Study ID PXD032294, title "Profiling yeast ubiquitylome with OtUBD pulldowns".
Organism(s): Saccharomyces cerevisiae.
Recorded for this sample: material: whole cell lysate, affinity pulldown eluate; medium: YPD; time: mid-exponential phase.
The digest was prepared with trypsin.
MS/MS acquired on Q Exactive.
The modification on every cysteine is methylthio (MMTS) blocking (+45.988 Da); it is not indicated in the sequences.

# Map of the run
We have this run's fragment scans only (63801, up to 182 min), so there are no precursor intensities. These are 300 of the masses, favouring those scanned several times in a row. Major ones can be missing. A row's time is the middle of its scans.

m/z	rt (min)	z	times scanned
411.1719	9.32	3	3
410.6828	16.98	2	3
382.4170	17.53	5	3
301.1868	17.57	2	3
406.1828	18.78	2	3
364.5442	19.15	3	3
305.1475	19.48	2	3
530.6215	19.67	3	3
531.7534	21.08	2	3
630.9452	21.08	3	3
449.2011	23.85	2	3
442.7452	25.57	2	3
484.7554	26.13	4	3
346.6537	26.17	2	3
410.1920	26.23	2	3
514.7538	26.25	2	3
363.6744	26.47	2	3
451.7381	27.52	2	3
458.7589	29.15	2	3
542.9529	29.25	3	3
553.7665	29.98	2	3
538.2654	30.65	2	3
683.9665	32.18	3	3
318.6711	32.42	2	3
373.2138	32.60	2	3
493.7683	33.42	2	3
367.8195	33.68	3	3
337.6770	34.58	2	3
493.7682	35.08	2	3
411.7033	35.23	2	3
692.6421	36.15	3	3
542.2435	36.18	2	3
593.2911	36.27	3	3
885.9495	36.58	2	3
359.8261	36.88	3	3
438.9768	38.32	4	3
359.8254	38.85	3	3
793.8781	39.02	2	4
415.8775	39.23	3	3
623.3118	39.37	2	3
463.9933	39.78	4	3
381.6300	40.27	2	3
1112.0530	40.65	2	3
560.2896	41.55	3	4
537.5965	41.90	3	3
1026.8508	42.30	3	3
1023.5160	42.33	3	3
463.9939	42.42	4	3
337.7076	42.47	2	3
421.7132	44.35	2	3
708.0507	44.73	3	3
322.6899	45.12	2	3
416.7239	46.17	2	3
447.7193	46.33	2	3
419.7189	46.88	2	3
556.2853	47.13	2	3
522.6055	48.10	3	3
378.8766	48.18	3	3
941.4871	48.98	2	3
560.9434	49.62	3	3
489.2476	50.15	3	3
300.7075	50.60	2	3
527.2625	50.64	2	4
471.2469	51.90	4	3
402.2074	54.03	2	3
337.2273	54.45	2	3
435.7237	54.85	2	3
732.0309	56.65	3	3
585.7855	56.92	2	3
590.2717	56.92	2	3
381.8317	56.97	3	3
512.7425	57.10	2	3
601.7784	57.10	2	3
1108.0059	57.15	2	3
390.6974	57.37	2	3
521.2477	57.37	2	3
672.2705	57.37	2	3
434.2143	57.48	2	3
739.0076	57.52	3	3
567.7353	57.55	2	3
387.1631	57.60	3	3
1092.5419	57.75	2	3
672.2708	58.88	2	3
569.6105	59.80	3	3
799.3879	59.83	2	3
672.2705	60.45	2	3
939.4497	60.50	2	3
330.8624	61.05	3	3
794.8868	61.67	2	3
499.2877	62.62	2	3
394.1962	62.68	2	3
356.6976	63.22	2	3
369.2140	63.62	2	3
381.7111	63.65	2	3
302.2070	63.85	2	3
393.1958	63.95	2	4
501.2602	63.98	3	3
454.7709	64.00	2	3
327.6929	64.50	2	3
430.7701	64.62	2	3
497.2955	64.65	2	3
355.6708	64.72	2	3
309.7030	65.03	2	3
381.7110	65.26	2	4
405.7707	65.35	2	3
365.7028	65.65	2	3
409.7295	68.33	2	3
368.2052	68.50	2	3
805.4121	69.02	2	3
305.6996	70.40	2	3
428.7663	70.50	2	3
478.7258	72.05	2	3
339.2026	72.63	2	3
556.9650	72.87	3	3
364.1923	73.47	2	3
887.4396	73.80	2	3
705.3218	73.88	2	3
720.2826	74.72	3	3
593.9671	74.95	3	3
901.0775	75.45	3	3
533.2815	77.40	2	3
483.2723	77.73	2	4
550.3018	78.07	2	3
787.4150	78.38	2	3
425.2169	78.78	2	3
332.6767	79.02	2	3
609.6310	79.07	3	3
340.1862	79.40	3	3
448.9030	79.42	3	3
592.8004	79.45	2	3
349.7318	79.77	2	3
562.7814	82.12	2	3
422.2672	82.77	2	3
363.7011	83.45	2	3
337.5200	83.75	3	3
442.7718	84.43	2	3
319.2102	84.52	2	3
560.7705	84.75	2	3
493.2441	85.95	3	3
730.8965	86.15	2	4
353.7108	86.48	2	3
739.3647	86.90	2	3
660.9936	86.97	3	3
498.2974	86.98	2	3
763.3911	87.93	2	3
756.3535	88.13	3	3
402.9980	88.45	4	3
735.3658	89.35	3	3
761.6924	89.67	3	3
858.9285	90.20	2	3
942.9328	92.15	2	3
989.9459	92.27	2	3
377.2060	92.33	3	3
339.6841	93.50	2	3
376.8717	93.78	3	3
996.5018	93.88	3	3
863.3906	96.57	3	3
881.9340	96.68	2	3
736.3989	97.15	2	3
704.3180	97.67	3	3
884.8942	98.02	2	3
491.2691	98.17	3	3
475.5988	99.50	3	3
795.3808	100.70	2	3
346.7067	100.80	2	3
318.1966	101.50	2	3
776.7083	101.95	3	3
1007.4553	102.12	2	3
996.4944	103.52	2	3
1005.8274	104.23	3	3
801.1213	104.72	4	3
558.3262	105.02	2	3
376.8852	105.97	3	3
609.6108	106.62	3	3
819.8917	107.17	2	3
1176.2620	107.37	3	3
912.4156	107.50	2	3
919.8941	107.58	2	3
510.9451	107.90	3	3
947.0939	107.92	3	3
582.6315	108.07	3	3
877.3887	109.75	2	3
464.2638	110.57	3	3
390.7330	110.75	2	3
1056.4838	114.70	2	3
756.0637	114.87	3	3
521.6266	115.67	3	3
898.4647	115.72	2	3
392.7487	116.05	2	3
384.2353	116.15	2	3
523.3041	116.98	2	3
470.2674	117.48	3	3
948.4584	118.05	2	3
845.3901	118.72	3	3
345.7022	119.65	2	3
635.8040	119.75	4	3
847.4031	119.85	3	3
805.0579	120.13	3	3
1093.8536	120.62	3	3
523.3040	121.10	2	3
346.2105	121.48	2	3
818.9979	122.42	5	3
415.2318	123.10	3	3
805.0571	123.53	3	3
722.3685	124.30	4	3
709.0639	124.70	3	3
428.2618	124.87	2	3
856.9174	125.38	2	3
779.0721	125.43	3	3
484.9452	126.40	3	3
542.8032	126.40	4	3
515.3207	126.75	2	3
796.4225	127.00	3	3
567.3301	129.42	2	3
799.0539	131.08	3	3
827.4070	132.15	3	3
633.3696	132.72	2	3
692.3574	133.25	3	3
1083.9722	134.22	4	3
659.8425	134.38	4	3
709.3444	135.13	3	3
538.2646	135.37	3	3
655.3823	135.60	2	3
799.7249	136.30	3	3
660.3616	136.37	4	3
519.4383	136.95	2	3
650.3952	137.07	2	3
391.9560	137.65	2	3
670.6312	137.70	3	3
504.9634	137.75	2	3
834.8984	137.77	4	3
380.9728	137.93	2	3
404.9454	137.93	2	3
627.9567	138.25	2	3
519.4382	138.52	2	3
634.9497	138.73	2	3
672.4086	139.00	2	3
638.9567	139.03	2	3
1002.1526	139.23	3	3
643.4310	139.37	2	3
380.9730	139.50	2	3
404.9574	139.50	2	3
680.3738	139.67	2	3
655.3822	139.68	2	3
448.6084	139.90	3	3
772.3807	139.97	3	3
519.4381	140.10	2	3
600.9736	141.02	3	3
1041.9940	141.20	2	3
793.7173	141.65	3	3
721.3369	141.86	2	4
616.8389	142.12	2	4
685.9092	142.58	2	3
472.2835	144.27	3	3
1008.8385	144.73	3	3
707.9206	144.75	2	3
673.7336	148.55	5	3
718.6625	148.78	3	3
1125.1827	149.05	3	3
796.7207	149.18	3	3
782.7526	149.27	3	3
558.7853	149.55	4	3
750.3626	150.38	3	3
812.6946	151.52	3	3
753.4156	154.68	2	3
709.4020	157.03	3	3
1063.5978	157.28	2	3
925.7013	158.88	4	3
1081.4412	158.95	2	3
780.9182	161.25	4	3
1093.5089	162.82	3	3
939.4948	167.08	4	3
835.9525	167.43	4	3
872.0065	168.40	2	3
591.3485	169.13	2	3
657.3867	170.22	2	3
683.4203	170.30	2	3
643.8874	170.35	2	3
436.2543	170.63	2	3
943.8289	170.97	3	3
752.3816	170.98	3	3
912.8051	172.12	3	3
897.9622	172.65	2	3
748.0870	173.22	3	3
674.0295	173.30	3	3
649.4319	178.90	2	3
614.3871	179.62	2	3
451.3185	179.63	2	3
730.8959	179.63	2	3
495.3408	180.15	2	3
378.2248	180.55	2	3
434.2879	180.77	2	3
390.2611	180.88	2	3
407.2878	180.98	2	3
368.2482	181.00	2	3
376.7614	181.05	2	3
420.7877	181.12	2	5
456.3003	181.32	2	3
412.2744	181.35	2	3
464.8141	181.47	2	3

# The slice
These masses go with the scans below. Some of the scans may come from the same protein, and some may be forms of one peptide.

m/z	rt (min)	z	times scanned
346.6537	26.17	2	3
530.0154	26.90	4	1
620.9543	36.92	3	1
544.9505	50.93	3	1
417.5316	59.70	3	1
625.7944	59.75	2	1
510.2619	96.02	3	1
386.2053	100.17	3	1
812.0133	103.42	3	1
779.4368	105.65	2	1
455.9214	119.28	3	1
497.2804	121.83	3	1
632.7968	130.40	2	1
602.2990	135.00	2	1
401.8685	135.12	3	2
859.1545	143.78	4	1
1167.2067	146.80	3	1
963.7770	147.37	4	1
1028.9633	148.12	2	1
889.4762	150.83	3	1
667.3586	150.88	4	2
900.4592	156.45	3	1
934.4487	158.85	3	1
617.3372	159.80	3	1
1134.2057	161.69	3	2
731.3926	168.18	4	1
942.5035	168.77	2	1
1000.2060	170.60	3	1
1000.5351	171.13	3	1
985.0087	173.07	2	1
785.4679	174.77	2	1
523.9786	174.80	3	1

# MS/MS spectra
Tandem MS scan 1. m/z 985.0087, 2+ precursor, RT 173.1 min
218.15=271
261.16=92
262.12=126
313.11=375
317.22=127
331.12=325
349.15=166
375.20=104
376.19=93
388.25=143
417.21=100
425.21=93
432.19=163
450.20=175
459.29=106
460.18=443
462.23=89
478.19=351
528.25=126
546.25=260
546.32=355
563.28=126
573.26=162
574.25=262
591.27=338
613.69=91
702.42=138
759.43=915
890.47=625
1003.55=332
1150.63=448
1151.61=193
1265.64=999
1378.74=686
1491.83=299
Fragment annotation: 218.15 (y2) | 261.16 (int. FL) | 262.12 (int. NF) | 313.11 (b3-H2O) | 317.22 (y3) | 331.12 (b3) | 349.15 (int. SNF) | 375.20 (int. NFL) | 376.19 (int. IDF) | 388.25 (y4) | 450.20 (a4) | 459.29 (y5) | 460.18 (b4-H2O) | 462.23 (int. SNFL) | 478.19 (b4) | 546.32 (y6) | 563.28 (a5) | 573.26 (b5-H2O) | 574.25 (b5-NH3) | 591.27 (b5) | 702.42 (y8) | 759.43 (y9) | 890.47 (y10) | 1003.55 (y11) | 1150.63 (y12) | 1265.64 (y13) | 1378.74 (y14) | 1491.83 (y15)
ID: ESNFLIDFLMGGVSAAVAK (99%)
Protein: ADP,ATP carrier protein 2 (PET9, P18239)

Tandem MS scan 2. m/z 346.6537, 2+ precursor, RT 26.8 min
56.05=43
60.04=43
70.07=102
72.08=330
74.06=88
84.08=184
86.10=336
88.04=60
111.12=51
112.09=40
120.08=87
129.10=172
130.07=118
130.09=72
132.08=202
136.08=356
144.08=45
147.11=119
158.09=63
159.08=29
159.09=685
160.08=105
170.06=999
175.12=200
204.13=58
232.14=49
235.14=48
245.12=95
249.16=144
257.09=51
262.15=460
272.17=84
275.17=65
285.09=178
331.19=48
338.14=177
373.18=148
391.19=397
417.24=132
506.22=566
Fragment annotation: no ion series assigned
ID: unassigned

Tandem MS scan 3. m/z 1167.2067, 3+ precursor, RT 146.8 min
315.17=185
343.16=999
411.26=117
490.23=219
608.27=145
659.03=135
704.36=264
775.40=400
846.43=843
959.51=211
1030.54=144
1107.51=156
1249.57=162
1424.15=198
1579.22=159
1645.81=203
Fragment annotation: 315.17 (a3) | 343.16 (b3) | 490.23 (b4) | 704.36 (y6) | 775.40 (y7) | 846.43 (y8) | 959.51 (y9) | 1030.54 (y10)
ID: DNIFYSYVSDVSGNYEGKGGDEAAIAASNQDLK at M+2 (60%)
Protein: Clustered mitochondria protein 1 (CLU1, Q03690), if the peptide is right

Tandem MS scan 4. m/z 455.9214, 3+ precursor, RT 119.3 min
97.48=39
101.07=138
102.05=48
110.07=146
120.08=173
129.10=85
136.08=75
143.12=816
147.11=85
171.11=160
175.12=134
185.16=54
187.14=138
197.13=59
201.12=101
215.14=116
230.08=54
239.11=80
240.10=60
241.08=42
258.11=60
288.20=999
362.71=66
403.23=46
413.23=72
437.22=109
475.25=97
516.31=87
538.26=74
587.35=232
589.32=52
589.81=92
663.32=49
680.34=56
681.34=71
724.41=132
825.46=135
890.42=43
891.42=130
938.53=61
Fragment annotation: 101.07 (imm(Q)) | 102.05 (imm(E)) | 110.07 (imm(H)) | 143.12 (a2) | 171.11 (b2) | 175.12 (y1) | 187.14 (int. IT-CO) | 197.13 (int. IT-H2O) | 215.14 (int. IT) | 239.11 (int. TH) | 240.10 (int. QE-H2O) | 258.11 (int. QE) | 288.20 (y2) | 362.71 (y6++) | 403.23 (y3) | 413.23 (y7++) | 437.22 (int. HALD) | 516.31 (y4) | 587.35 (y5) | 589.32 (y10-H2O++) | 589.81 (y10-NH3++) | 724.41 (y6) | 825.46 (y7) | 938.53 (y8)
ID: GLQEITHALDIR (99%)
Protein: Clathrin coat assembly protein AP180B (YAP1802, P53309)

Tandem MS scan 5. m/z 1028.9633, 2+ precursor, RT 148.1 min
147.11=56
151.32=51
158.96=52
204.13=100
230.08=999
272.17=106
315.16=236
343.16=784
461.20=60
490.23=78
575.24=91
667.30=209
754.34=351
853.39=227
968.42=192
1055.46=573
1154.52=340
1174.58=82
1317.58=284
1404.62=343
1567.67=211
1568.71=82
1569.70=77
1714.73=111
Fragment annotation: 147.11 (y1) | 204.13 (y2) | 230.08 (b2) | 315.16 (a3) | 343.16 (b3) | 490.23 (b4) | 667.30 (y6) | 754.34 (y7) | 853.39 (y8) | 968.42 (y9) | 1055.46 (y10) | 1154.52 (y11) | 1317.58 (y12) | 1404.62 (y13) | 1567.67 (y14)
ID: DNIFYSYVSDVSGNYEGK (99%)
Protein: Clustered mitochondria protein 1 (CLU1, Q03690)

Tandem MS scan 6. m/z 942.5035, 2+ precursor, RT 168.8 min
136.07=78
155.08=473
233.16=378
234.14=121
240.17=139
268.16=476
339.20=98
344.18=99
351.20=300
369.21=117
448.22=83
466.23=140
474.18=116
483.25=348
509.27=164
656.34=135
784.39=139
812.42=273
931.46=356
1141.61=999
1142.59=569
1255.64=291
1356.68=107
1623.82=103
Fragment annotation: 155.08 (int. PG) | 233.16 (a2) | 234.14 (y2) | 268.16 (int. LPG) | 369.21 (int. PGLT) | 483.25 (int. PGLTN) | 509.27 (y4) | 656.34 (y5) | 784.39 (y6) | 812.42 (y14++) | 931.46 (y7) | 1141.61 (y9) | 1255.64 (y10) | 1356.68 (y11) | 1623.82 (y14)
ID: FLPGLTNPIFQFFQSK (99%)
Protein: Protein transport protein SEC1 (SEC1, P30619)

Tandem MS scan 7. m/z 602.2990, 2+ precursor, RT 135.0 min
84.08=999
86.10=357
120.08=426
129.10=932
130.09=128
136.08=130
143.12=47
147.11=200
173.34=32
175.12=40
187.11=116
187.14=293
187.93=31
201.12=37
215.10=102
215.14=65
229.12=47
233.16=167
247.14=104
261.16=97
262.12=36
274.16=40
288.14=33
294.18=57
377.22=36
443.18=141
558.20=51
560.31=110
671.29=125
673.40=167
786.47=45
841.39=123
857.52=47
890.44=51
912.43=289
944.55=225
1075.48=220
Fragment annotation: 84.08 (imm(K-NH3)) | 86.10 (imm(L/I)) | 120.08 (imm(F)) | 129.10 (y1-H2O) | 130.09 (y1-NH3) | 136.08 (imm(Y)) | 147.11 (y1) | 274.16 (b2-H2O) | 294.18 (y2) | 443.18 (y3) | 558.20 (y4) | 671.29 (y5) | 841.39 (y7) | 912.43 (y8) | 1075.48 (y9)
ID: KYAGILDCFK (99%)
Protein: ADP,ATP carrier protein 2 (PET9, P18239)

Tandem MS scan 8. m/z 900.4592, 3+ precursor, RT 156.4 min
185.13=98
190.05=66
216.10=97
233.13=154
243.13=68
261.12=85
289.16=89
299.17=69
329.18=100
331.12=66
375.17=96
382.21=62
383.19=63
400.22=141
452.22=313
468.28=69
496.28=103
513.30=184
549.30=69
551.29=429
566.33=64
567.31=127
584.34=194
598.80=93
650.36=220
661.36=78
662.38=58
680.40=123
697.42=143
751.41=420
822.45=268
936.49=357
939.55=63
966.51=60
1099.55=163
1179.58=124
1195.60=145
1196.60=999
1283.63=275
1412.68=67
Fragment annotation: 185.13 (b2) | 216.10 (int. TN) | 233.13 (int. PY-CO) | 243.13 (int. LE) | 261.12 (int. PY) | 289.16 (y2) | 299.17 (int. NLA) | 329.18 (int. LTN) | 331.12 (int. SNE) | 375.17 (int. PYN) | 382.21 (b4-H2O) | 383.19 (b4-NH3) | 400.22 (b4) | 452.22 (y3) | 496.28 (b5-NH3) | 513.30 (b5) | 551.29 (y4) | 566.33 (b6-H2O) | 567.31 (b6-NH3) | 584.34 (b6) | 598.80 (y10++) | 650.36 (y5) | 680.40 (b7-NH3) | 697.42 (b7) | 751.41 (y6) | 822.45 (y7) | 936.49 (y8) | 939.55 (b9) | 1099.55 (y9) | 1179.58 (y10-NH3) | 1196.60 (y10) | 1283.63 (y11) | 1412.68 (y12)
ID: ALTNLAILEFSNESPYNATVVYNR (99%)
Protein: Clustered mitochondria protein 1 (CLU1, Q03690)

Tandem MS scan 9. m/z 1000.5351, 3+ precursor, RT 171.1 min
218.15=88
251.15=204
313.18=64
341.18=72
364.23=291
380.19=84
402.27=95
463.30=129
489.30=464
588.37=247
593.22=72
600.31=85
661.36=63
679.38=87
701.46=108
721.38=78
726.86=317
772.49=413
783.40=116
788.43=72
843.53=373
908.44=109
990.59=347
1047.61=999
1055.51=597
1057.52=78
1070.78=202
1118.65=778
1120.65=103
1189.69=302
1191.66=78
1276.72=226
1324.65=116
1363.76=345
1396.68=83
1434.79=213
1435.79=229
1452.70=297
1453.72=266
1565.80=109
Fragment annotation: 218.15 (y2) | 251.15 (b2) | 313.18 (int. AAGL) | 341.18 (int. PTAA) | 364.23 (b3) | 402.27 (y4) | 463.30 (b4) | 489.30 (y5) | 588.37 (y6) | 661.36 (b6-H2O) | 679.38 (b6) | 701.46 (y7) | 726.86 (b14++) | 772.49 (y8) | 783.40 (b15++) | 843.53 (y9) | 908.44 (b8) | 990.59 (y10) | 1047.61 (y11) | 1055.51 (b9) | 1118.65 (y12) | 1189.69 (y13) | 1276.72 (y14) | 1324.65 (b12) | 1363.76 (y15) | 1434.79 (y16) | 1435.79 (y16 isotope) | 1452.70 (b14) | 1565.80 (b15)
ID: LHIVSENN(deam)FPTAAGLASSAAGFAALVSAIAK (55%); alternatively LHIVSEN(deam)NFPTAAGLASSAAGFAALVSAIAK (45%)
Protein: Diphosphomevalonate decarboxylase (MVD1, P32377)

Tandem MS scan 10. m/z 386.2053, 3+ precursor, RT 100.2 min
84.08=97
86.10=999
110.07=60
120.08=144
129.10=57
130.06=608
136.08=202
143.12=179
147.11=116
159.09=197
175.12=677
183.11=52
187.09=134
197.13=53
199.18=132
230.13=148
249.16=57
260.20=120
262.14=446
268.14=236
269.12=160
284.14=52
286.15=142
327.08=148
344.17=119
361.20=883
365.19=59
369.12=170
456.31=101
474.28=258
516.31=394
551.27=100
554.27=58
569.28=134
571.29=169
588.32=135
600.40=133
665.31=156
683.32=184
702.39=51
Fragment annotation: 86.10 (imm(L/I)) | 159.09 (imm(W)) | 175.12 (y1) | 268.14 (b2-H2O) | 269.12 (b2-NH3) | 284.14 (int. PW) | 286.15 (b2) | 344.17 (y2-NH3) | 361.20 (y2) | 365.19 (b3-H2O) | 474.28 (y3) | 551.27 (b4-H2O) | 569.28 (b4) | 571.29 (y4-NH3) | 588.32 (y4) | 665.31 (b5-H2O) | 683.32 (b5)
ID: ERPWNIWR (99%)
Protein: Sedoheptulose 1,7-bisphosphatase (SHB17, P36136)

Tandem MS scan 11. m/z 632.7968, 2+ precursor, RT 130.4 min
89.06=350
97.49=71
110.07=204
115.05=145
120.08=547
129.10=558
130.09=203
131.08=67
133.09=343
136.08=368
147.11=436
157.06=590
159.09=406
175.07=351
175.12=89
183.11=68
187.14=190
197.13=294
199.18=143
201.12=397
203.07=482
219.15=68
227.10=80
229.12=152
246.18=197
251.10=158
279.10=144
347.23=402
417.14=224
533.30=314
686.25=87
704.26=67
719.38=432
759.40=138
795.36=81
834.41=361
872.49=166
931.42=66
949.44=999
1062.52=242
Fragment annotation: 129.10 (y1-H2O) | 130.09 (y1-NH3) | 147.11 (y1) | 159.09 (imm(W)) | 175.07 (a2) | 183.11 (int. TV-H2O) | 201.12 (int. TV) | 203.07 (b2) | 229.12 (int. DI) | 246.18 (y2) | 347.23 (y3) | 417.14 (int. DDW) | 533.30 (y4) | 719.38 (y5) | 834.41 (y6) | 931.42 (y7-H2O) | 949.44 (y7) | 1062.52 (y8)
ID: SDIDDWWTVK (99%)
Protein: Actin cytoskeleton-regulatory complex protein SLA1 (SLA1, P32790)

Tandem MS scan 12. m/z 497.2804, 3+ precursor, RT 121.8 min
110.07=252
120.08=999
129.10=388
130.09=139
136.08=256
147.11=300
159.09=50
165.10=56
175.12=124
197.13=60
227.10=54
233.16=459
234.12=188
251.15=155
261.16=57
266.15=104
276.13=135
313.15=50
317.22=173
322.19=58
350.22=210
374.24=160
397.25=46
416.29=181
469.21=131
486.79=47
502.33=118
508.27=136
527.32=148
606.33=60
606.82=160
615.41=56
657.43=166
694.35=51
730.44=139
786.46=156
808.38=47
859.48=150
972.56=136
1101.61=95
Fragment annotation: 120.08 (imm(F)) | 129.10 (y1-H2O) | 130.09 (y1-NH3) | 147.11 (y1) | 233.16 (a2) | 261.16 (b2) | 276.13 (int. FQ) | 374.24 (y3) | 486.79 (y8++) | 502.33 (y4) | 606.33 (y10-H2O++) | 606.82 (b10-H2O++) | 615.41 (y5) | 730.44 (y6) | 859.48 (y7) | 972.56 (y8) | 1101.61 (y9)
ID: LFQELEDIKNLK (99%)
Protein: Protein DOP1 (DOP1, Q03921)

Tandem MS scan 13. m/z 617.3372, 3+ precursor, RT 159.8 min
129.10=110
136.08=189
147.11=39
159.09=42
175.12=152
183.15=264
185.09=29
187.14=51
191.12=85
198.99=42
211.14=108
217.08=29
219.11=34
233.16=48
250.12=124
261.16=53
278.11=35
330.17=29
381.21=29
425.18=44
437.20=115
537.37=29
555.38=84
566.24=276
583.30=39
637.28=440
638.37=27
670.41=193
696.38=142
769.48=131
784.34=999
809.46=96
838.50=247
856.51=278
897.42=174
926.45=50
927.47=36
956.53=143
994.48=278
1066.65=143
Fragment annotation: 175.12 (y1) | 183.15 (int. PI-CO) | 185.09 (int. SP) | 191.12 (int. FA-CO) | 211.14 (int. PI) | 219.11 (int. FA) | 233.16 (int. IF-CO) | 261.16 (int. IF) | 330.17 (int. TID) | 437.20 (y3) | 537.37 (b5-H2O) | 555.38 (b5) | 566.24 (y4) | 637.28 (y5) | 670.41 (b6) | 769.48 (b7) | 784.34 (y6) | 838.50 (b8-H2O) | 856.51 (b8) | 897.42 (y7) | 994.48 (y8) | 1066.65 (b10)
ID: KLVTIDVSPIFAECIR (99%)
Protein: Ribose-phosphate pyrophosphokinase 1 (PRS1, P32895)

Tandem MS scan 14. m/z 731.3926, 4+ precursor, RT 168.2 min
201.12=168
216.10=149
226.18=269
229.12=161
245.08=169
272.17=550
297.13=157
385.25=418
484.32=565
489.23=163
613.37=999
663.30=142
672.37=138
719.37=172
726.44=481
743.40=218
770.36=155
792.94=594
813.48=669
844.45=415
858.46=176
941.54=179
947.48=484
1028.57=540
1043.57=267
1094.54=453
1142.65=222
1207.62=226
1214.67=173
Fragment annotation: 672.37 (y6) | 719.37 (b6) | 743.40 (y7) | 792.94 (y17++) | 844.45 (y8) | 858.46 (y18++) | 947.48 (b8) | 1043.57 (y10) | 1094.54 (b9) | 1142.65 (y11) | 1207.62 (b10)
ID: KESNFLIDFLMGGVSAAVAKTAASPIER (90%)
Protein: ADP,ATP carrier protein 2 (PET9, P18239)

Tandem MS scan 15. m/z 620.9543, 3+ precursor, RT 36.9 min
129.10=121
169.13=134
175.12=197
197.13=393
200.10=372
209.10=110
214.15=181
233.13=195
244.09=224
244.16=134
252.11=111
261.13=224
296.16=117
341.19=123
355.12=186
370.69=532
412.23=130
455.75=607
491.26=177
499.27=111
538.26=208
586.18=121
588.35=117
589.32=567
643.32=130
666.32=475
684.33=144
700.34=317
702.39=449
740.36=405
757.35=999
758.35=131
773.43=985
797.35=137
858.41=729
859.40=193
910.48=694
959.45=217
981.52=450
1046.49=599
Fragment annotation: 129.10 (y1-H2O) | 214.15 (a2) | 296.16 (b3-NH3) | 341.19 (y3) | 412.23 (y4) | 499.27 (y5) | 538.26 (b5-H2O) | 666.32 (b6-H2O) | 684.33 (b6) | 700.34 (y7) | 757.35 (y8) | 797.35 (b7-H2O) | 858.41 (y9) | 959.45 (y10) | 1046.49 (y11)
ID: QLAQDQMSTTGSNSAGHK (99%)
Protein: Clustered mitochondria protein 1 (CLU1, Q03690)
Apparently also in the isolation window: M(ox)LAHANAQTIR/2 at m/z 621.32, with 175.12 (y1) | 261.13 (b2) | 588.35 (y5) | 702.39 (y6) | 773.43 (y7) | 910.48 (y8) | 981.52 (y9)

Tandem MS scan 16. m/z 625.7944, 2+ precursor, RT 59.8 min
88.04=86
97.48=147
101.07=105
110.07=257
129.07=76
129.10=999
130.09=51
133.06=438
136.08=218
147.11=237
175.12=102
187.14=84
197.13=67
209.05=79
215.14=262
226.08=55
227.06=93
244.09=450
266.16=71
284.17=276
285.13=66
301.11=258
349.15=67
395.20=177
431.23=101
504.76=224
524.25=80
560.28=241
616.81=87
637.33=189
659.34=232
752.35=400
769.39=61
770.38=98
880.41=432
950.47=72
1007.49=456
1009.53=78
Fragment annotation: 88.04 (a1) | 101.07 (imm(Q)) | 110.07 (imm(H)) | 129.10 (y1-H2O) | 130.09 (y1-NH3) | 136.08 (imm(Y)) | 147.11 (y1) | 226.08 (b2-H2O) | 227.06 (b2-NH3) | 244.09 (b2) | 266.16 (y2-H2O) | 284.17 (y2) | 285.13 (int. FH) | 301.11 (b3) | 349.15 (int. QGY) | 431.23 (y3) | 560.28 (y4) | 659.34 (y5) | 769.39 (y6-H2O) | 770.38 (y6-NH3) | 950.47 (y7) | 1007.49 (y8)
ID: DQGYQVEFHK (99%)
Protein: D-3-phosphoglycerate dehydrogenase 2 (SER33, P40510)

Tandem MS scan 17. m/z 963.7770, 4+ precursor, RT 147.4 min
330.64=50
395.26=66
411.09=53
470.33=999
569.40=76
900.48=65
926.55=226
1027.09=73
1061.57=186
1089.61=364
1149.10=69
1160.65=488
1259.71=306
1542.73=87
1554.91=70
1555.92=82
Fragment annotation: 395.26 (int. PVVV) | 470.33 (y4) | 569.40 (y5) | 926.55 (y8) | 1027.09 (y19++) | 1089.61 (y9) | 1149.10 (b20++) | 1160.65 (y10) | 1259.71 (y11) | 1542.73 (b13) | 1554.91 (y14) | 1555.92 (y14 isotope)
ID: ELTEDLKLNDEEIKKPTDGKPVVVAYDELVPLIK at M+1 (70%); alternatively ELTEDLKLN(deam)DEEIKKPTDGKPVVVAYDELVPLIK (20%)
Protein: Clustered mitochondria protein 1 (CLU1, Q03690)

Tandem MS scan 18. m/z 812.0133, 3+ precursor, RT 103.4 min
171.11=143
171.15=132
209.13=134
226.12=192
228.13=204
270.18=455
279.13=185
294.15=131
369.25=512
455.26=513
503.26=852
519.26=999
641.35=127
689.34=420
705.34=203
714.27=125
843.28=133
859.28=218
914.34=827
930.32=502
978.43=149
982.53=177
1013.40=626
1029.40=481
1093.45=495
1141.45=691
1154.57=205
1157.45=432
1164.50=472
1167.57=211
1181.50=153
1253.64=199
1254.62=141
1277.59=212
Fragment annotation: 503.26 (y4) | 689.34 (y5) | 859.28 (b8) | 930.32 (b9) | 978.43 (y8) | 1029.40 (b10) | 1093.45 (y9) | 1157.45 (b11) | 1164.50 (y10) | 1277.59 (y11)
ID: AEDGHDSM(ox)AVQIADSSDWPQMK (90%)
Protein: Diphosphomevalonate decarboxylase (MVD1, P32377)

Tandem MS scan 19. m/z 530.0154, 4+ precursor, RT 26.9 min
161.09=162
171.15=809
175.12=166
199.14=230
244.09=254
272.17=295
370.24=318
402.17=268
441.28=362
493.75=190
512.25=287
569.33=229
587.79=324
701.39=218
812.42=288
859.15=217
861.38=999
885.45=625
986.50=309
Fragment annotation: 244.09 (int. QD) | 370.24 (b3) | 441.28 (b4) | 493.75 (y10++) | 569.33 (b5) | 587.79 (y12++) | 812.42 (b7) | 885.45 (y9) | 986.50 (y10)
ID: KQLAQDQMSTTGSNSAGHKK (90%)
Protein: Clustered mitochondria protein 1 (CLU1, Q03690)

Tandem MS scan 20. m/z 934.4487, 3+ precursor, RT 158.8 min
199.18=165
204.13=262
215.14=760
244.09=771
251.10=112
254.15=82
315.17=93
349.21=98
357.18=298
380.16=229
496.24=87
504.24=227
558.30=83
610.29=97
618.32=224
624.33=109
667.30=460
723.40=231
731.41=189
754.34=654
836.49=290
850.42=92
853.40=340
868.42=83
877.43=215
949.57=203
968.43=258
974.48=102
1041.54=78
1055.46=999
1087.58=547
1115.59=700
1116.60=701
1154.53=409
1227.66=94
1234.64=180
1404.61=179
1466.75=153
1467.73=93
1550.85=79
Compared with scan 5, this peptide measures about 744.41 Da heavier. Shared peaks include scan 5's y2, y6, y7, y8, y9, y10, y11 and y13. Moved by the same mass: scan 5's b2 to 974.48 (b8 here), b3 to 1087.58 (b9 here), b4 to 1234.64 (b10 here).
Fragment annotation: 204.13 (y2) | 244.09 (b2) | 251.10 (int. YS) | 315.17 (y3-H2O) | 357.18 (b3) | 496.24 (y4) | 504.24 (b4) | 610.29 (y5) | 667.30 (y6) | 754.34 (y7) | 853.40 (y8) | 968.43 (y9) | 974.48 (b8) | 1055.46 (y10) | 1087.58 (b9) | 1154.53 (y11) | 1234.64 (b10) | 1404.61 (y13) | 1467.73 (b12-NH3)
ID: DQIFLKDNIFYSYVSDVSGNYEGK (99%)
Protein: Clustered mitochondria protein 1 (CLU1, Q03690)

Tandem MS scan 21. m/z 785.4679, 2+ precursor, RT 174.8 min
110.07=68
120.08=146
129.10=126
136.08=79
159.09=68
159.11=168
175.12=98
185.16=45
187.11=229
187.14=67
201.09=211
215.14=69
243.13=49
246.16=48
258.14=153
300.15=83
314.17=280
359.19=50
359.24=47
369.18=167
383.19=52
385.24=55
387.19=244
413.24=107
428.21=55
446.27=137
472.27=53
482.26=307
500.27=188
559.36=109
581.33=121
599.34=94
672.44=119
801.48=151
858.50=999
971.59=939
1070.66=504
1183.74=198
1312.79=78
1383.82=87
Fragment annotation: 159.11 (a2) | 175.12 (y1) | 187.11 (b2) | 201.09 (int. AE) | 215.14 (int. EL-CO) | 243.13 (int. EL) | 246.16 (y2) | 258.14 (b3) | 300.15 (int. VAE) | 314.17 (int. AEL) | 359.19 (a4) | 359.24 (y3) | 369.18 (b4-H2O) | 385.24 (int. ISLA) | 387.19 (b4) | 413.24 (int. VAEL) | 446.27 (y4) | 472.27 (a5) | 482.26 (b5-H2O) | 500.27 (b5) | 559.36 (y5) | 581.33 (b6-H2O) | 599.34 (b6) | 672.44 (y6) | 801.48 (y7) | 858.50 (y8) | 971.59 (y9) | 1070.66 (y10) | 1183.74 (y11) | 1312.79 (y12) | 1383.82 (y13)
ID: SVAELVIGEIISLAR (99%)
Protein: D-3-phosphoglycerate dehydrogenase 2 (SER33, P40510)

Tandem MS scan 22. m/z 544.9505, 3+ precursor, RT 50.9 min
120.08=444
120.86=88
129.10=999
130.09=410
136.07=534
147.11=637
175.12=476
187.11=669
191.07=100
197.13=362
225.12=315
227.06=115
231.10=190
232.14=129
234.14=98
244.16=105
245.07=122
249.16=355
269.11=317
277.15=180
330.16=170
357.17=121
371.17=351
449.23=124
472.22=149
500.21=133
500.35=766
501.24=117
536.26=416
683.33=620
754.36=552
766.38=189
Fragment annotation: 120.08 (imm(F)) | 129.10 (y1-H2O) | 130.09 (y1-NH3) | 147.11 (y1) | 225.12 (y4++) | 234.14 (y2) | 449.23 (y4) | 536.26 (y5) | 683.33 (y6) | 754.36 (y7) | 766.38 (b7)
ID: HKVNGTELAFSSQSK (99%)
Protein: Clustered mitochondria protein 1 (CLU1, Q03690)

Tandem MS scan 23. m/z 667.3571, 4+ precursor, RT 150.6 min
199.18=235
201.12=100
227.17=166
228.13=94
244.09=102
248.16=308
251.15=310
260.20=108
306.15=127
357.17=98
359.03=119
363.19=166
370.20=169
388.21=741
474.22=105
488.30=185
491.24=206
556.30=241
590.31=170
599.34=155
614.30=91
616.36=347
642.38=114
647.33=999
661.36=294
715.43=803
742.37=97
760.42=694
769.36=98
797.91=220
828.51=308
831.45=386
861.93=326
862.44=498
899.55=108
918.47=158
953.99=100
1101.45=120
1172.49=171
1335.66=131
Fragment annotation: 201.12 (int. SI) | 228.13 (int. VQ) | 244.09 (int. QD) | 248.16 (y2) | 251.15 (b2) | 306.15 (int. HPA) | 357.17 (int. APTS) | 363.19 (y3) | 370.20 (b3-H2O) | 388.21 (b3) | 474.22 (y4-NH3) | 491.24 (y4) | 556.30 (b5) | 590.31 (y5) | 647.33 (y6) | 760.42 (y7) | 797.91 (b14++) | 831.45 (y8) | 861.93 (b15++) | 862.44 (b15++ isotope) | 918.47 (b16++) | 953.99 (b17++) | 1335.66 (b12-NH3)
ID: IHHPAPTSIFNHLEQLALGVQDTK (99%)
Protein: Clustered mitochondria protein 1 (CLU1, Q03690)

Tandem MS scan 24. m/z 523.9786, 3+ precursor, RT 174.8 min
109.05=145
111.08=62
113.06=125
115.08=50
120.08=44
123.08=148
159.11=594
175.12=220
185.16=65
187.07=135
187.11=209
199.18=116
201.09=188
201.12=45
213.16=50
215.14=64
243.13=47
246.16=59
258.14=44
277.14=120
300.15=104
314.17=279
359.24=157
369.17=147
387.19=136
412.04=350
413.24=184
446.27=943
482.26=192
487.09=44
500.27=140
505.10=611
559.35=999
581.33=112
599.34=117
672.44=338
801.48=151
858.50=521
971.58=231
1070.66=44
The same neutral mass as scan 21, at another charge and at about the same time. The peaks in common include that scan's y3, y4, y5, y6, y7, y8, y9 and y10.
Fragment annotation: 159.11 (a2) | 175.12 (y1) | 185.16 (int. LV-CO) | 187.07 (int. GE) | 187.11 (b2) | 201.09 (int. AE) | 201.12 (int. IS) | 213.16 (int. LV) | 215.14 (int. EL-CO) | 243.13 (int. EL) | 246.16 (y2) | 258.14 (b3) | 300.15 (int. VAE) | 314.17 (int. AEL) | 359.24 (y3) | 369.17 (b4-H2O) | 387.19 (b4) | 413.24 (int. VAEL) | 446.27 (y4) | 482.26 (b5-H2O) | 500.27 (b5) | 559.35 (y5) | 581.33 (b6-H2O) | 599.34 (b6) | 672.44 (y6) | 801.48 (y7) | 858.50 (y8) | 971.58 (y9) | 1070.66 (y10)
ID: SVAELVIGEIISLAR (99%)
Protein: D-3-phosphoglycerate dehydrogenase 2 (SER33, P40510)

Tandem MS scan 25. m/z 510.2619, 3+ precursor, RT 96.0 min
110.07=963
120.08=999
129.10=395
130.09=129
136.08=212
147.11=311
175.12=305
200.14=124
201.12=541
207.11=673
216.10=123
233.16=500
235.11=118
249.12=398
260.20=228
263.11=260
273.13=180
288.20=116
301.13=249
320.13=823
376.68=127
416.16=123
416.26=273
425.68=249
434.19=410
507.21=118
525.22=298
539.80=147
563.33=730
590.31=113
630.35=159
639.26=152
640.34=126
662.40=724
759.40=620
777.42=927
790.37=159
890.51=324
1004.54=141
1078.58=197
Fragment annotation: 110.07 (imm(H)) | 120.08 (imm(F)) | 136.08 (imm(Y)) | 175.12 (y1) | 263.11 (b4++) | 273.13 (a2) | 288.20 (y2) | 301.13 (b2) | 320.13 (b5++) | 376.68 (b6++) | 416.26 (y3) | 425.68 (b7-NH3++) | 434.19 (b7++) | 507.21 (b4-H2O) | 525.22 (b4) | 563.33 (y4) | 639.26 (b5) | 662.40 (y5) | 777.42 (y6) | 890.51 (y7) | 1004.54 (y8)
ID: HYSHNLDVFQLR (99%)
Protein: Clathrin coat assembly protein AP180B (YAP1802, P53309)

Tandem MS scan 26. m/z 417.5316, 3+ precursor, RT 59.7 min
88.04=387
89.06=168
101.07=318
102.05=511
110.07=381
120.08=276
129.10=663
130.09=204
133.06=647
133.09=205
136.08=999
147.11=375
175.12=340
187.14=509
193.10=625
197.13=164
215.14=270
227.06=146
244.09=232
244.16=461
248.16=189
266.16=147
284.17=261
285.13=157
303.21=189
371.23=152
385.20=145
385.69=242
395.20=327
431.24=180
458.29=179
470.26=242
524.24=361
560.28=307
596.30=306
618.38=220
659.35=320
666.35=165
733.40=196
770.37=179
The same neutral mass as scan 16, at another charge and at about the same time. Recurring here: that scan's b2, y1, y2, y3, y4 and y5.
Fragment annotation: 88.04 (a1) | 101.07 (imm(Q)) | 102.05 (imm(E)) | 110.07 (imm(H)) | 120.08 (imm(F)) | 129.10 (y1-H2O) | 130.09 (y1-NH3) | 136.08 (imm(Y)) | 147.11 (y1) | 227.06 (b2-NH3) | 244.09 (b2) | 266.16 (y2-H2O) | 284.17 (y2) | 385.20 (y6-H2O++) | 385.69 (y6-NH3++) | 431.24 (y3) | 560.28 (y4) | 659.35 (y5) | 770.37 (y6-NH3)
ID: DQGYQVEFHK (99%)
Protein: D-3-phosphoglycerate dehydrogenase 2 (SER33, P40510)

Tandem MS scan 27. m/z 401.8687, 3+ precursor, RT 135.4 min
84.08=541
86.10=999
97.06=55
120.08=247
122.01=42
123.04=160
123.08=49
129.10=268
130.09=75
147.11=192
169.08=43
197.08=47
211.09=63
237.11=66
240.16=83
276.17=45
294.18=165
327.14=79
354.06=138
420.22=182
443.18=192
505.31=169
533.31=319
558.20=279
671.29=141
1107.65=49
Same neutral mass as scan 7, in a different charge state and at about the same time. Shared peaks include that scan's y1, y2, y3, y4 and y5.
Fragment annotation: 84.08 (imm(K-NH3)) | 86.10 (imm(L/I)) | 120.08 (imm(F)) | 129.10 (y1-H2O) | 130.09 (y1-NH3) | 147.11 (y1) | 276.17 (y2-H2O) | 294.18 (y2) | 327.14 (y5-H2O++) | 420.22 (b4) | 443.18 (y3) | 505.31 (a5) | 533.31 (b5) | 558.20 (y4) | 671.29 (y5)
ID: KYAGILDCFK (99%)
Protein: ADP,ATP carrier protein 2 (PET9, P18239)

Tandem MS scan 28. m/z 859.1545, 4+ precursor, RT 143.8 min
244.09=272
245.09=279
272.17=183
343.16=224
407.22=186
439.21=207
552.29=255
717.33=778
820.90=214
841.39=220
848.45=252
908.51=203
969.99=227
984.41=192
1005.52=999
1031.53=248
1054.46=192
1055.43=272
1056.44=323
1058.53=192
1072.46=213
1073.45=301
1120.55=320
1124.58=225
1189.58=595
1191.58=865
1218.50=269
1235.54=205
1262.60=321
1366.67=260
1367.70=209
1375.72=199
Fragment annotation: 439.21 (y3) | 908.51 (y7) | 969.99 (y17++) | 984.41 (b9-NH3) | 1054.46 (b10-H2O) | 1055.43 (b10-NH3) | 1056.44 (b10-NH3 isotope) | 1072.46 (b10) | 1124.58 (y9) | 1218.50 (b11-NH3) | 1235.54 (b11) | 1366.67 (y11)
ID: QFSDSHGEIAYLM(ox)ADISSVNQSEIKDIYEK (60%)
Protein: D-3-phosphoglycerate dehydrogenase 2 (SER33, P40510), if the peptide is right

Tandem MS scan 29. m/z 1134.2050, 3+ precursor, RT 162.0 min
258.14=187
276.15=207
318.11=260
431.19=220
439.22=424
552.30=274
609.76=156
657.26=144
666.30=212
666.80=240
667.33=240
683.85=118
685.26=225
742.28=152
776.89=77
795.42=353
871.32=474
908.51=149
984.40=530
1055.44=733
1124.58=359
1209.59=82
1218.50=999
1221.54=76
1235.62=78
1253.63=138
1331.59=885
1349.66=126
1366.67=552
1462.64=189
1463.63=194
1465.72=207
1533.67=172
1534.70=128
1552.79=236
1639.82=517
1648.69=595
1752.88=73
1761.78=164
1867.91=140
Fragment annotation: 258.14 (y2-H2O) | 276.15 (y2) | 318.11 (int. MAD) | 431.19 (int. LMAD) | 439.22 (y3) | 552.30 (y4) | 609.76 (b11++) | 657.26 (a6) | 666.30 (b12++) | 666.80 (b12++ isotope) | 667.33 (y5) | 683.85 (y11++) | 685.26 (b6) | 742.28 (b7) | 776.89 (y13++) | 795.42 (y6) | 871.32 (b8) | 908.51 (y7) | 984.40 (b9) | 1055.44 (b10) | 1124.58 (y9) | 1218.50 (b11) | 1235.62 (y10-NH3) | 1331.59 (b12) | 1349.66 (y11-NH3) | 1366.67 (y11) | 1462.64 (b13) | 1463.63 (b13 isotope) | 1533.67 (b14) | 1552.79 (y13) | 1639.82 (y14) | 1648.69 (b15) | 1752.88 (y15) | 1761.78 (b16) | 1867.91 (y16)
ID: (pyro)-QFSDSHGEIAYLMADISSVNQSEIKDIYEK (99%)
Protein: D-3-phosphoglycerate dehydrogenase 2 (SER33, P40510)

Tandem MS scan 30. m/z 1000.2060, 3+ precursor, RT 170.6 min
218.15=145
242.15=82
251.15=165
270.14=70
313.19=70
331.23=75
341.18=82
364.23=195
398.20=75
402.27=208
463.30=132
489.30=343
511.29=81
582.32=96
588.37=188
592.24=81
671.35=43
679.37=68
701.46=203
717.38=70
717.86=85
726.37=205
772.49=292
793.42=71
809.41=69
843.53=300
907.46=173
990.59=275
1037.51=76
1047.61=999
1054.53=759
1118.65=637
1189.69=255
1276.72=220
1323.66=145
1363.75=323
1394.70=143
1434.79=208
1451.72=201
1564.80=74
Fragment annotation: 218.15 (y2) | 242.15 (int. AGL) | 251.15 (b2) | 270.14 (int. PTA) | 313.19 (int. AAGL) | 331.23 (y3) | 341.18 (int. PTAA) | 364.23 (b3) | 398.20 (int. PTAAG) | 402.27 (y4) | 463.30 (b4) | 489.30 (y5) | 511.29 (int. PTAAGL) | 588.37 (y6) | 679.37 (b6) | 701.46 (y7) | 717.86 (b14-NH3++) | 726.37 (b14++) | 772.49 (y8) | 793.42 (b7) | 843.53 (y9) | 907.46 (b8) | 990.59 (y10) | 1037.51 (b9-NH3) | 1047.61 (y11) | 1054.53 (b9) | 1118.65 (y12) | 1189.69 (y13) | 1276.72 (y14) | 1323.66 (b12) | 1363.75 (y15) | 1394.70 (b13) | 1434.79 (y16) | 1451.72 (b14) | 1564.80 (b15)
ID: LHIVSENNFPTAAGLASSAAGFAALVSAIAK (99%)
Protein: Diphosphomevalonate decarboxylase (MVD1, P32377)

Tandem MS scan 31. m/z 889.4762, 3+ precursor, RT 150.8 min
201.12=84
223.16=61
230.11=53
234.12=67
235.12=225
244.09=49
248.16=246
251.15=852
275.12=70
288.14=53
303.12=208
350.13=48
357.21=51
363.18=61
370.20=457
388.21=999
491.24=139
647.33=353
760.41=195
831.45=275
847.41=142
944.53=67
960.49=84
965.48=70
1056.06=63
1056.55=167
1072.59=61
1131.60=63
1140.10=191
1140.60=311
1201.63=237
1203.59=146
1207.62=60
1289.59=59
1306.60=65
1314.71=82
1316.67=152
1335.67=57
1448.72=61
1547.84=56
Same neutral mass as scan 23, in a different charge state and at about the same time. Recurring here: that scan's b2, b3, y2, y3, y4, y6 and y8.
Fragment annotation: 201.12 (int. SI) | 223.16 (a2) | 235.12 (int. HP) | 244.09 (int. QD) | 248.16 (y2) | 251.15 (b2) | 275.12 (int. HH) | 363.18 (y3) | 370.20 (b3-H2O) | 388.21 (b3) | 491.24 (y4) | 647.33 (y6) | 760.41 (y21+++) | 831.45 (y8) | 944.53 (y9) | 1056.06 (y19++) | 1072.59 (y10) | 1140.10 (y21++) | 1140.60 (y21++ isotope) | 1201.63 (y11) | 1314.71 (y12)
ID: IHHPAPTSIFNHLEQLALGVQDTK (99%)
Protein: Clustered mitochondria protein 1 (CLU1, Q03690)

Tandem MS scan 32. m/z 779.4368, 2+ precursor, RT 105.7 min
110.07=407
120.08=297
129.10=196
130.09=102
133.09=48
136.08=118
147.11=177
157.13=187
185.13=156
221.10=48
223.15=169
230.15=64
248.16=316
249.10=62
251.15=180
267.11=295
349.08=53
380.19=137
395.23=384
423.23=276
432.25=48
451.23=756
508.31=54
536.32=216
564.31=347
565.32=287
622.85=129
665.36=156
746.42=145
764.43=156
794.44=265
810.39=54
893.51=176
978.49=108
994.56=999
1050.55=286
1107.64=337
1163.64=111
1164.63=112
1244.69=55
Fragment annotation: 110.07 (imm(H)) | 120.08 (imm(F)) | 129.10 (y1-H2O) | 130.09 (y1-NH3) | 147.11 (y1) | 157.13 (a2) | 185.13 (b2) | 223.15 (int. HI-CO) | 230.15 (y2-H2O) | 248.16 (y2) | 249.10 (int. EH-H2O) | 251.15 (int. HI) | 267.11 (int. EH) | 380.19 (int. LEH) | 395.23 (y3) | 423.23 (a4) | 451.23 (b4) | 508.31 (y4) | 536.32 (a5) | 564.31 (b5) | 622.85 (y11++) | 665.36 (b6) | 746.42 (b7-H2O) | 764.43 (b7) | 794.44 (y7) | 893.51 (y8) | 994.56 (y9) | 1050.55 (b10) | 1107.64 (y10) | 1163.64 (b11) | 1244.69 (y11)
ID: ALEHITVTQGIFTK (99%)
Protein: Clustered mitochondria protein 1 (CLU1, Q03690)

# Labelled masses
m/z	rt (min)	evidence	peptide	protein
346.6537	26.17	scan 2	unlabelled	-
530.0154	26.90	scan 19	KQLAQDQMSTTGSNSAGHKK	CLU1
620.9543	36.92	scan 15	QLAQDQMSTTGSNSAGHK	CLU1
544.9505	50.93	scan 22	HKVNGTELAFSSQSK	CLU1
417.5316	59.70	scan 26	DQGYQVEFHK	SER33
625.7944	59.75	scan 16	DQGYQVEFHK	SER33
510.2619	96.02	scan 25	HYSHNLDVFQLR	YAP1802
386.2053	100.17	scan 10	ERPWNIWR	SHB17
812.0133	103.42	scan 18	AEDGHDSM(ox)AVQIADSSDWPQMK	MVD1
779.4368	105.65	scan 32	ALEHITVTQGIFTK	CLU1
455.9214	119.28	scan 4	GLQEITHALDIR	YAP1802
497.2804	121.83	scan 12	LFQELEDIKNLK	DOP1
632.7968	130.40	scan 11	SDIDDWWTVK	SLA1
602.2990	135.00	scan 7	KYAGILDCFK	PET9
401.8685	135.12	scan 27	KYAGILDCFK	PET9
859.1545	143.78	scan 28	QFSDSHGEIAYLM(ox)ADISSVNQSEIKDIYEK (uncertain)	SER33, if the peptide is right
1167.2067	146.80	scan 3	DNIFYSYVSDVSGNYEGKGGDEAAIAASNQDLK at M+2 (uncertain)	CLU1, if the peptide is right
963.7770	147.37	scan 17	ELTEDLKLNDEEIKKPTDGKPVVVAYDELVPLIK at M+1 (uncertain)	CLU1
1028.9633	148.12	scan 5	DNIFYSYVSDVSGNYEGK	CLU1
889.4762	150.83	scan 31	IHHPAPTSIFNHLEQLALGVQDTK	CLU1
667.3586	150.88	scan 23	IHHPAPTSIFNHLEQLALGVQDTK	CLU1
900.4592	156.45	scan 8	ALTNLAILEFSNESPYNATVVYNR	CLU1
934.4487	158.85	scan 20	DQIFLKDNIFYSYVSDVSGNYEGK	CLU1
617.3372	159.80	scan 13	KLVTIDVSPIFAECIR	PRS1
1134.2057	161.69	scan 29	(pyro)-QFSDSHGEIAYLMADISSVNQSEIKDIYEK	SER33
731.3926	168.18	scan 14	KESNFLIDFLMGGVSAAVAKTAASPIER	PET9
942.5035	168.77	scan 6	FLPGLTNPIFQFFQSK	SEC1
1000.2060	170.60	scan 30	LHIVSENNFPTAAGLASSAAGFAALVSAIAK	MVD1
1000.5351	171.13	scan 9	LHIVSENN(deam)FPTAAGLASSAAGFAALVSAIAK (site uncertain)	MVD1
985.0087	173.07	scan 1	ESNFLIDFLMGGVSAAVAK	PET9
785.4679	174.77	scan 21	SVAELVIGEIISLAR	SER33
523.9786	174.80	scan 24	SVAELVIGEIISLAR	SER33

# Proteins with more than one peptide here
- Scans 1, 7, 14 and 27: 3 peptides of ADP,ATP carrier protein 2 (PET9, P18239). These scans cover residues 19-46 and 66-75 of its 318 residues.
- Scans 4 and 25: 2 peptides of Clathrin coat assembly protein AP180B (YAP1802, P53309). These scans cover residues 37-48 and 79-90 of its 568 residues.
- Scans 5, 8, 15, 17, 19, 20, 22, 23, 31 and 32: 9 peptides of Clustered mitochondria protein 1 (CLU1, Q03690). These scans cover residues 420-443, 557-571, 777-810, 1064-1087, 1100-1123, 1167-1180 and 1210-1229 of its 1277 residues. Scan 3 may belong here too.
- Scans 9, 18 and 30: 2 peptides of Diphosphomevalonate decarboxylase (MVD1, P32377). These scans cover residues 104-134 and 172-193 of its 396 residues.
- Scans 16, 21, 24, 26 and 29: 3 peptides of D-3-phosphoglycerate dehydrogenase 2 (SER33, P40510). These scans cover residues 77-86, 158-172 and 426-455 of its 469 residues. Scan 28 may belong here too.